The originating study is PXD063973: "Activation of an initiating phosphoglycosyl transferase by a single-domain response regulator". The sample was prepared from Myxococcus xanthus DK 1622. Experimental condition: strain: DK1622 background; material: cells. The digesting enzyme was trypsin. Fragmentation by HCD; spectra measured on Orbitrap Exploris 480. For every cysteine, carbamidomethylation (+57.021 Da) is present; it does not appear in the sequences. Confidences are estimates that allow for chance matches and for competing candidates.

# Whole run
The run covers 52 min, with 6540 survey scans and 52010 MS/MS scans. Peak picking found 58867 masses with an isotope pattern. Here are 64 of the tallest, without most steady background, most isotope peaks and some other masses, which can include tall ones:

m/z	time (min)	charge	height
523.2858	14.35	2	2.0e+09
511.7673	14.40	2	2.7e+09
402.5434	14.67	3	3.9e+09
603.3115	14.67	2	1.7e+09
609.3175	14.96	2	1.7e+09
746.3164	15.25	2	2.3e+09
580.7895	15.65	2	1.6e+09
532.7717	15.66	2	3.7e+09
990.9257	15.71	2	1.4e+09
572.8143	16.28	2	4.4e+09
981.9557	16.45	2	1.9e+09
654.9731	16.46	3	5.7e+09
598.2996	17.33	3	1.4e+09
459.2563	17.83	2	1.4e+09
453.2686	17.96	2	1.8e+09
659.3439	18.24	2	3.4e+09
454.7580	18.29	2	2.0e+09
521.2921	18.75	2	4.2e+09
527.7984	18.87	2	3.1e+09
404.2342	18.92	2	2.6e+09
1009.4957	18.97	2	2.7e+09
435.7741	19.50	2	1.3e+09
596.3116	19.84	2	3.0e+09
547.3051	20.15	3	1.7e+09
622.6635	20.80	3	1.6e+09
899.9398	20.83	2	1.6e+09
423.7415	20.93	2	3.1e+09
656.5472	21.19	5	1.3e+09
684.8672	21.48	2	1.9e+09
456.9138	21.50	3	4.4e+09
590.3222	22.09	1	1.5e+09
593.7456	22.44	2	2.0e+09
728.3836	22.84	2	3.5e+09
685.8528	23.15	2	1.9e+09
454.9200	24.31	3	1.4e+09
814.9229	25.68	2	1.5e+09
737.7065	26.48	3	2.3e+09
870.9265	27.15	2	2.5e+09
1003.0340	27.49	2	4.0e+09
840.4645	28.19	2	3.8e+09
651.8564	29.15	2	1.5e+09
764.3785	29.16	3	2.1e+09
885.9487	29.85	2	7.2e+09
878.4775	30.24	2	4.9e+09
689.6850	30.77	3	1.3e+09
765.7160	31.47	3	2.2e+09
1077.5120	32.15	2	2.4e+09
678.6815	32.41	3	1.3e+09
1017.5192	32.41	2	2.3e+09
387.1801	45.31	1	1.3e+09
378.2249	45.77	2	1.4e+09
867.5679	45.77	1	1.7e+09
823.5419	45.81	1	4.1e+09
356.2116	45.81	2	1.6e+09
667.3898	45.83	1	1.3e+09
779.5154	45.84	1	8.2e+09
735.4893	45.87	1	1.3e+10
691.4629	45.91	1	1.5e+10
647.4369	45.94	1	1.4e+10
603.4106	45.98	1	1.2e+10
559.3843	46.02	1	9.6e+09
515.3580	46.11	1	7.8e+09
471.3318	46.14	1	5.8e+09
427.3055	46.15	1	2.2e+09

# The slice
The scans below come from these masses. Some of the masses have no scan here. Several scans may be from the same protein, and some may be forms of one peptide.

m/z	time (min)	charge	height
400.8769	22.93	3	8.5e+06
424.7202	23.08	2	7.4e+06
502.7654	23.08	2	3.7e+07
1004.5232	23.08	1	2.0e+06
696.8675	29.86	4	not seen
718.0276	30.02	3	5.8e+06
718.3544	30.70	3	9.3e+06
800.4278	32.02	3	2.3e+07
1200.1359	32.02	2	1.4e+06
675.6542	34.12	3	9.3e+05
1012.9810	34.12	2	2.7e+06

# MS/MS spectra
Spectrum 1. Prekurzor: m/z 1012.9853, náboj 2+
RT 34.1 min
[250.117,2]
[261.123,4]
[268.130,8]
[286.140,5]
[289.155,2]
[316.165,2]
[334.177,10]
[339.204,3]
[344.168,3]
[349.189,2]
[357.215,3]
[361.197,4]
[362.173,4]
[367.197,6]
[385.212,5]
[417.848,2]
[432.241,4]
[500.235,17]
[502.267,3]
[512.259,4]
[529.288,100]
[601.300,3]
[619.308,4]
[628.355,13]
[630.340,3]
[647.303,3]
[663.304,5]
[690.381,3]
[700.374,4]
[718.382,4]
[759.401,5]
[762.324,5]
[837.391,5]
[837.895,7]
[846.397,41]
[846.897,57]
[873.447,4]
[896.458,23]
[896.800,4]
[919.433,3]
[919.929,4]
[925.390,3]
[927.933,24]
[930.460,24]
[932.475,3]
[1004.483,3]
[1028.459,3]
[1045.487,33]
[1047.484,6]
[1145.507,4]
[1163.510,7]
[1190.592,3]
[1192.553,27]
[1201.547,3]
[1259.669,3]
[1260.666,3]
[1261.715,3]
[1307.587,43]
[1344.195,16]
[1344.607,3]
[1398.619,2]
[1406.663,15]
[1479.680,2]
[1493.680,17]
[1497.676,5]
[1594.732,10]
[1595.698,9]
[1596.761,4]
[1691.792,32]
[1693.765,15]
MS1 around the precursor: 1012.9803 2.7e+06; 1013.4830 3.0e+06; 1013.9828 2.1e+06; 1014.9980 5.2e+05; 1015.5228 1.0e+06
Ions assigned:
261.123	internal YP
268.130	internal PTS-H2O
286.140	internal PTS
316.165	b3-H2O
334.177	b3
344.168	y2-NH3
361.197	y2
362.173	internal YPT
432.241	y3
500.235	internal PTSVD
512.259	y4-NH3
529.288	y4
601.300	b6-H2O
619.308	b6
628.355	y5
647.303	internal PTSVDF
690.381	a7
700.374	b7-H2O
718.382	b7
759.401	y6
837.391	y15-H2O++
837.895	y15-NH3++
846.397	y15++
846.897	y15++ isotope
873.447	y7
927.933	y16++
930.460	y8
1004.483	precursor-NH3++
1028.459	y9-NH3
1045.487	y9
1192.553	y10
1307.587	y11
1406.663	y12
1493.680	y13
1594.732	y14
1691.792	y15
Putative peptide: GIYPTSVDFN[Deamidated]GNMVPAWR
P(correct): 99%
Other possibilities: none

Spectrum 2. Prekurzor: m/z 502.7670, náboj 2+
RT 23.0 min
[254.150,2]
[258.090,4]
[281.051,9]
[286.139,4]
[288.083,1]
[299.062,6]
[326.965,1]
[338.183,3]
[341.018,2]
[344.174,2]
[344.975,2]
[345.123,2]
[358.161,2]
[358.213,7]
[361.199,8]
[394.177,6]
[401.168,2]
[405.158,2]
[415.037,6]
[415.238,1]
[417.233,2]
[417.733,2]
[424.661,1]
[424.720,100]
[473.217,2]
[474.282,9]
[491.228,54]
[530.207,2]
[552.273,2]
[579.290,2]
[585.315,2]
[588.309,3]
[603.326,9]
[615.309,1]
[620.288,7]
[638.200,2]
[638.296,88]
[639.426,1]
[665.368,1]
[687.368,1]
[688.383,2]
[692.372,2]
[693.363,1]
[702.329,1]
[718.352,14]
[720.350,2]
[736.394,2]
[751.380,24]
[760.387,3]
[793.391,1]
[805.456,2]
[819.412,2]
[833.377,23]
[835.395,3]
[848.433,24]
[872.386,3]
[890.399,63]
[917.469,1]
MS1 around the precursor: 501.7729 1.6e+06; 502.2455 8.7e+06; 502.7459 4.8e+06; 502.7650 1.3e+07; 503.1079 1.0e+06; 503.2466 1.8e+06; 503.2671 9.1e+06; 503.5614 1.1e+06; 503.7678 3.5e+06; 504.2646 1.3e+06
Ions assigned:
254.150	b3
258.090	internal PC
345.123	internal PCS
358.213	internal PIF
394.177	y3
405.158	internal FPC
424.720	y7++
473.217	y4-H2O
491.228	y4
620.288	y5-H2O
638.296	y5
702.329	internal PIFPCS
751.380	y6
848.433	y7
Putative peptide: GVPIFPCSK
P(correct): 99%
Other possibilities: none
Probable co-eluting peptide: LGDDELWR/2 at m/z 502.25, with b3 286.139, y2 361.199, b4 401.168, y3 474.282, b5 530.207, y4 603.326, y5 718.352, y6 833.377, y7 890.399

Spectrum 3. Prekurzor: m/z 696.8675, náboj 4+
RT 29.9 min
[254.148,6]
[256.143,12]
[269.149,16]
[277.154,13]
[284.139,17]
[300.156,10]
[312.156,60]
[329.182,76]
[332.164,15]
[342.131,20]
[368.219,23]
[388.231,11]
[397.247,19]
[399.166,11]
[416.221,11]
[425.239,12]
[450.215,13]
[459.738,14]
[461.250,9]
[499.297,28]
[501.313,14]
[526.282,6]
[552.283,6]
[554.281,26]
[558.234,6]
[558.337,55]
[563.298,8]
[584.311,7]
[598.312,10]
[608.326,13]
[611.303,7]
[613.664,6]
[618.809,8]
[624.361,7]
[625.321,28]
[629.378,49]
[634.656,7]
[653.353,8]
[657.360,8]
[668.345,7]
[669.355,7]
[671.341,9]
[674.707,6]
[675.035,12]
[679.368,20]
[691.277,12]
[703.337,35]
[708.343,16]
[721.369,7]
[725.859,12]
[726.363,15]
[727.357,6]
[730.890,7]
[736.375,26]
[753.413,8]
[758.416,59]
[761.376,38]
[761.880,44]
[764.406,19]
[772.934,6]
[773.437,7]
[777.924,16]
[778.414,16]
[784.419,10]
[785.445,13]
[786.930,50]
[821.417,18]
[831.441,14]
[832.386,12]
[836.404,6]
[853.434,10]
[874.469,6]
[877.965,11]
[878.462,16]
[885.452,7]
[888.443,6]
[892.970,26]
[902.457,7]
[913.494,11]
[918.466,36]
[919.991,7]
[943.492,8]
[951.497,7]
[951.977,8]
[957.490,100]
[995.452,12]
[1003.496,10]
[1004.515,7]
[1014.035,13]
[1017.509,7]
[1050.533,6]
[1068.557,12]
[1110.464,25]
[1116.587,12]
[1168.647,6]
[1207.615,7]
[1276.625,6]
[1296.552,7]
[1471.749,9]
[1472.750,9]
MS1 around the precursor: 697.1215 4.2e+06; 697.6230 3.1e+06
Ions assigned:
342.131	internal PDE
388.231	y3
501.313	y4
558.337	y5
629.378	y6
758.416	y7
777.924	b16-H2O++
778.414	b16-NH3++
786.930	b16++
892.970	b18++
957.490	b19++
1014.035	b20++
Putative peptide: AGEKNQGVIGLHPGTIPDEIEAGLNVR
P(correct): 90%
Other possibilities: none
Probable co-eluting peptide: LEHAFASDPSSAAYKPLAEAYLSMGR/4 at m/z 696.34, with y4 450.215, y5 563.298, y6 726.363, y11 1207.615

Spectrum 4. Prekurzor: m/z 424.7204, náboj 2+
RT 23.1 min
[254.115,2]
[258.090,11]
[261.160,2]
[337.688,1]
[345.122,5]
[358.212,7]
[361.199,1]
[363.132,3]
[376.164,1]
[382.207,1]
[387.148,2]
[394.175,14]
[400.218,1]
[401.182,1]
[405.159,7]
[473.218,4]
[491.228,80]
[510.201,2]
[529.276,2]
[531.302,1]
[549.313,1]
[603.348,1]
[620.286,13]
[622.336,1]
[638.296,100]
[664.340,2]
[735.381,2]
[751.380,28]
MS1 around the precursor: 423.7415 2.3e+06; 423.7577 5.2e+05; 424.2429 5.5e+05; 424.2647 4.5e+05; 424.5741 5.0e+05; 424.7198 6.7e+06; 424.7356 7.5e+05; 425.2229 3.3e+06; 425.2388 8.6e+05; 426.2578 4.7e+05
Relative to scan 2, this peptide measures about 156.09 Da lighter. The two peak together, so the shorter may have broken off the longer in the ion source. The peaks in common include that scan's y3, y4, y5 and y6.
Ions assigned:
258.090	internal PC
261.160	internal IF
345.122	internal PCS
358.212	b3
376.164	y3-H2O
394.175	y3
405.159	internal FPC
473.218	y4-H2O
491.228	y4
620.286	y5-H2O
638.296	y5
751.380	y6
Putative peptide: PIFPCSK
P(correct): 98%
Other possibilities: none

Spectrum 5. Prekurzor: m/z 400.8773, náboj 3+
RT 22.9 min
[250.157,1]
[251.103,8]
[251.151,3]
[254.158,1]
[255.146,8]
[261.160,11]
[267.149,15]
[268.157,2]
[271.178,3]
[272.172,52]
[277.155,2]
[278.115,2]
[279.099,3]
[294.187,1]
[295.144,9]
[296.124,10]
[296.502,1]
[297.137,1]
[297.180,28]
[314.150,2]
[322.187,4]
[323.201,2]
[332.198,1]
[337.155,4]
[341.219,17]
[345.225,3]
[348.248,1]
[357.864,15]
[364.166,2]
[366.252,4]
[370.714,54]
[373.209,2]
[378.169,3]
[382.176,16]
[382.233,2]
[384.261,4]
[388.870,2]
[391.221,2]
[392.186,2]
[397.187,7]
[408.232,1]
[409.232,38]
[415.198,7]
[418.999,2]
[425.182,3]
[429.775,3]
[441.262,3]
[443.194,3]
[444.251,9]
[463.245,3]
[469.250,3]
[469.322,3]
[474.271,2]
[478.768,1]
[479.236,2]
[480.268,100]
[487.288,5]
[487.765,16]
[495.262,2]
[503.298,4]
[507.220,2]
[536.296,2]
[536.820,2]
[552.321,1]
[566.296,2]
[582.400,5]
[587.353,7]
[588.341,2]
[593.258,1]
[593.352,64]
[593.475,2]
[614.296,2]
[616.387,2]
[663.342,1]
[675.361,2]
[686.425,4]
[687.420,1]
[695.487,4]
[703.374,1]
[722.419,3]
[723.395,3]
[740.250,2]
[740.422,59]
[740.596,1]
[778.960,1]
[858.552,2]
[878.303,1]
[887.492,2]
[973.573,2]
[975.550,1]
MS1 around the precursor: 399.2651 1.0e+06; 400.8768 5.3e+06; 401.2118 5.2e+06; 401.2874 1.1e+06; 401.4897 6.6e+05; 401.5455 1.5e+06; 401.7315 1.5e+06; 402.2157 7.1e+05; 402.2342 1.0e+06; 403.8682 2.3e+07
Ions assigned:
255.146	y2-NH3
261.160	internal FL
267.149	internal FF-CO
272.172	y2
295.144	internal FF
296.124	b3-H2O
296.502	y7+++
297.180	y5++
322.187	internal LAH
332.198	internal FLA
357.864	y9+++
364.166	internal SFF-H2O
370.714	y6++
382.176	internal SFF
391.221	y3-H2O
408.232	internal FFL
409.232	y3
443.194	b4-H2O
444.251	y7++
463.245	y4-NH3
480.268	y4
487.765	y8++
495.262	internal SFFL
536.296	y9++
593.352	y5
723.395	y6-NH3
740.422	y6
887.492	y7
Putative peptide: EPSFFLAHPR
P(correct): 99%
Other possibilities: none
Probable co-eluting peptide: GAVDYLLKPPK/3 at m/z 400.90, with y3 341.219, y5 582.400, y6 695.487, y7 858.552, y8 973.573

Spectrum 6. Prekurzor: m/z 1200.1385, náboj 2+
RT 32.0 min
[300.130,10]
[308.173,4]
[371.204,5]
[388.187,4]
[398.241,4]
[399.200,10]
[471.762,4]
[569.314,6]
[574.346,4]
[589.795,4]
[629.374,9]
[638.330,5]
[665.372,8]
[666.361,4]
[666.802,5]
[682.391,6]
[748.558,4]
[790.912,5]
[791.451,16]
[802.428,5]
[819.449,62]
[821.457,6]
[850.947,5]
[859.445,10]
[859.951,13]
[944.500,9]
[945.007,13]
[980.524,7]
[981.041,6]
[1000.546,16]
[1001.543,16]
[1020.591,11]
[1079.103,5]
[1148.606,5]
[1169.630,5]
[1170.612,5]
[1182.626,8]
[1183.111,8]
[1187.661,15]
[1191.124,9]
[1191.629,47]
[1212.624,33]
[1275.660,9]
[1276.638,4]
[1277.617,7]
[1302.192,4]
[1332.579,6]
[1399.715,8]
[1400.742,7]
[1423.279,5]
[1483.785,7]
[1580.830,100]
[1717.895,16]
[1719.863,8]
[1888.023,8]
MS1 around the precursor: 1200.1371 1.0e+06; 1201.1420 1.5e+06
Ions assigned:
300.130	b3
308.173	internal GLH
371.204	y3-NH3
398.241	internal QGVI
399.200	b4
569.314	b6
629.374	y6
665.372	b7-NH3
682.391	b7
790.912	y15++
791.451	a8
802.428	b8-NH3
819.449	b8
850.947	y16-NH3++
859.445	y16++
859.951	y16++ isotope
944.500	y18++
945.007	y18++ isotope
1000.546	y9
1001.543	y9 isotope
1079.103	y21++
1169.630	b12-H2O
1170.612	b12-NH3
1187.661	b12
1191.124	precursor-H2O++
1191.629	precursor-NH3++
1212.624	y11
1399.715	b14
1483.785	y14
1580.830	y15
1717.895	y16
1888.023	y18
Putative peptide: NQGVIGLHPGTIPDEIEAGLNVR
P(correct): 99%
Other possibilities: none

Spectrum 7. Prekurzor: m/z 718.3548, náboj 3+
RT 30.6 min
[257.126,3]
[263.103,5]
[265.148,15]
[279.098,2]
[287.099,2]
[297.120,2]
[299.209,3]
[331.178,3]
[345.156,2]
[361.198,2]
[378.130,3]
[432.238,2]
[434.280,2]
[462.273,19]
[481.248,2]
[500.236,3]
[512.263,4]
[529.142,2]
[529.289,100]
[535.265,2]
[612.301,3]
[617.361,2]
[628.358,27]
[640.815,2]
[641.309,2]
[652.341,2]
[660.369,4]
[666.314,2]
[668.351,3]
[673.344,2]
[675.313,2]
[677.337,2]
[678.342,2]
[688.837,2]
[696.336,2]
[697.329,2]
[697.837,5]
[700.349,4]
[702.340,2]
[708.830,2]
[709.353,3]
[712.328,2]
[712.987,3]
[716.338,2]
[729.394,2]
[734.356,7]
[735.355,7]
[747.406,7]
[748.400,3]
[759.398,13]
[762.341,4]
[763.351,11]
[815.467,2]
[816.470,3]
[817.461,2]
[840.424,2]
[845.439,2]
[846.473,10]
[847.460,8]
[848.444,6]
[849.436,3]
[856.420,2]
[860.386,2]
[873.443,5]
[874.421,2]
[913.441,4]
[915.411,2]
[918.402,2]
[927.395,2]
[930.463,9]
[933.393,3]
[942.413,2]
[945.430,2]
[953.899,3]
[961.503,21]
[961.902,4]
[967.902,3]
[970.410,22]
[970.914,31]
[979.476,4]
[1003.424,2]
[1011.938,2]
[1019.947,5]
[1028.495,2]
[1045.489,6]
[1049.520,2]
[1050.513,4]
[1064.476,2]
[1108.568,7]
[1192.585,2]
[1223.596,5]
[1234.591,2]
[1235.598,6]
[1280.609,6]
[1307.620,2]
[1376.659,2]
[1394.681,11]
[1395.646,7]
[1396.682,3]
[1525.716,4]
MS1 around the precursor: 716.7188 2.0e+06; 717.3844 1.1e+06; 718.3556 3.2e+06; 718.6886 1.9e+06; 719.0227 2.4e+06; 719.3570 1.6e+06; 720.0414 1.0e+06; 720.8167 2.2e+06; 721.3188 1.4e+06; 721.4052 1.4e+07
Compared with scan 1, the neutral mass is about 128.09 Da heavier. Shared peaks include scan 1's y2, y3, y4, y5, y6, y7, y8 and y9. Shifted by that mass: that scan's b3 to 462.273 (b4 here), b6 to 747.406 (b7 here), b7 to 846.473 (b8 here).
Ions assigned:
263.103	internal DF
265.148	y4++
287.099	internal N[Deamidated]GN
299.209	b3
361.198	y2
378.130	internal DFN[Deamidated]
432.238	y3
434.280	a4
462.273	b4
481.248	b9++
500.236	internal PTSVD
512.263	y4-NH3
529.289	y4
612.301	b11++
628.358	y5
640.815	b12++
660.369	b6
688.837	b13-H2O++
697.837	b13++
729.394	b7-H2O
747.406	b7
759.398	y6
763.351	b14++
846.473	b8
856.420	y7-NH3
873.443	y7
913.441	y8-NH3
930.463	y8
961.503	b9
1045.489	y9
1108.568	b10
1223.596	b11
1280.609	b12
1376.659	b13-H2O
1525.716	b14
Putative peptide: KGIYPTSVDFN[Deamidated]GNMVPAWR
P(correct): 99%
Other possibilities: none

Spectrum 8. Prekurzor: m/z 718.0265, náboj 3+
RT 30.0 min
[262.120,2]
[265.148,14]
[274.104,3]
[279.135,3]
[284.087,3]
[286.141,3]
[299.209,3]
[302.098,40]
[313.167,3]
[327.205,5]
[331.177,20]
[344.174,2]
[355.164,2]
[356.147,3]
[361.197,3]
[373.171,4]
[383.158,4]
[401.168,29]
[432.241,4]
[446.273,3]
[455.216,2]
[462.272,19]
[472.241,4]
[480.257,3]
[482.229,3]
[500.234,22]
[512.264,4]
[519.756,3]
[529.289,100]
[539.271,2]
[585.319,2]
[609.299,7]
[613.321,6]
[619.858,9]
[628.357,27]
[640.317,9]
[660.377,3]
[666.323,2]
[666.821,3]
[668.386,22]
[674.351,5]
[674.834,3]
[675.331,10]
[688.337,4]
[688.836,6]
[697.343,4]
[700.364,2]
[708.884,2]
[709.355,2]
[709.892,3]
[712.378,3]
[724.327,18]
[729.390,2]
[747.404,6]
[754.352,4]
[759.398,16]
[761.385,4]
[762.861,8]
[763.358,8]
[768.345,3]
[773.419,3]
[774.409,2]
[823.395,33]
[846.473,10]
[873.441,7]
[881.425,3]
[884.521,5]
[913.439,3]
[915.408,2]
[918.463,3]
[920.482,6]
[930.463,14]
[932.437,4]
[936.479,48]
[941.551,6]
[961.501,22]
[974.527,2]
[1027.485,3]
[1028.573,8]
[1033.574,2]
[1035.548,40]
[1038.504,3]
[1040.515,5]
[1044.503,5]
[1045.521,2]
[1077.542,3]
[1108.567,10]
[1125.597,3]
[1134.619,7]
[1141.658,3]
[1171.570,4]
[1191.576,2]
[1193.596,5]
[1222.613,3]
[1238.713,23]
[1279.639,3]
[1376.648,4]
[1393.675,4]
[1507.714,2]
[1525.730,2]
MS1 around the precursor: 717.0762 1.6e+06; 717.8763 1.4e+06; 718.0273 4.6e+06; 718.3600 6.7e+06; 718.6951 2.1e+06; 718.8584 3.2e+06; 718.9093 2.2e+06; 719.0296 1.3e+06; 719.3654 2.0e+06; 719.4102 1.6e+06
Relative to scan 7, the neutral mass is about 0.98 Da lighter. The peaks in common include that scan's b10, y2, y4, y4++, y5, y6, y7 and y8. Moved by the same mass, divided by the ion's charge: that scan's b11 to 1222.613, b12 to 1279.639, b12++ to 640.317, b13++ to 697.343, b14++ to 762.861.
Ions assigned:
265.148	y4++
286.141	internal PTS
299.209	b3
344.174	y2-NH3
361.197	y2
462.272	b4
500.234	internal PTSVD
512.264	y4-NH3
529.289	y4
628.357	y5
640.317	b12++
660.377	b6
675.331	y18+++
688.337	b13-H2O++
688.836	b13-NH3++
697.343	b13++
729.390	b7-H2O
747.404	b7
754.352	b14-NH3++
759.398	y6
762.861	b14++
763.358	b14++ isotope
846.473	b8
873.441	y7
913.439	y8-NH3
930.463	y8
961.501	b9
1027.485	y9-NH3
1044.503	y9
1108.567	b10
1191.576	y10
1222.613	b11
1279.639	b12
1376.648	b13-NH3
1393.675	b13
Putative peptide: KGIYPTSVDFNGNMVPAWR
P(correct): 99%
Other possibilities: none
Probable co-eluting peptide: TPPLSGPILDGITR/2 at m/z 718.91, with y4 446.273, y8 884.521, y10 1028.573, y11 1141.658, y12 1238.713

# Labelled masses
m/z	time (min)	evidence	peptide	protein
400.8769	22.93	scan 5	EPSFFLAHPR	Cyclic nucleotide-binding domain protein (Q1CYZ6)
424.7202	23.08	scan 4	PIFPCSK	Cyclic nucleotide-binding domain protein (Q1CYZ6)
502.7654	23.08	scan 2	GVPIFPCSK	Cyclic nucleotide-binding domain protein (Q1CYZ6)
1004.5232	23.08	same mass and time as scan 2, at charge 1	GVPIFPCSK	Cyclic nucleotide-binding domain protein (Q1CYZ6)
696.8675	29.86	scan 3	AGEKNQGVIGLHPGTIPDEIEAGLNVR	Cyclic nucleotide-binding domain protein (Q1CYZ6)
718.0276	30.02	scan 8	KGIYPTSVDFNGNMVPAWR	Cyclic nucleotide-binding domain protein (Q1CYZ6)
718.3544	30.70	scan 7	KGIYPTSVDFN[Deamidated]GNMVPAWR	Cyclic nucleotide-binding domain protein (Q1CYZ6)
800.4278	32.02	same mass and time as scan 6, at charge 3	NQGVIGLHPGTIPDEIEAGLNVR	Cyclic nucleotide-binding domain protein (Q1CYZ6)
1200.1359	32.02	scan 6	NQGVIGLHPGTIPDEIEAGLNVR	Cyclic nucleotide-binding domain protein (Q1CYZ6)
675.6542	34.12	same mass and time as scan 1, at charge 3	GIYPTSVDFN[Deamidated]GNMVPAWR	Cyclic nucleotide-binding domain protein (Q1CYZ6)
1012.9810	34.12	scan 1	GIYPTSVDFN[Deamidated]GNMVPAWR	Cyclic nucleotide-binding domain protein (Q1CYZ6)

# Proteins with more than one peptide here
- Scans 1, 2, 3, 4, 5, 6, 7 and 8: 7 peptides of Cyclic nucleotide-binding domain protein (MXAN_6248, Q1CYZ6). These scans cover residues 339-348, 360-387 and 403-429 of its 469 residues.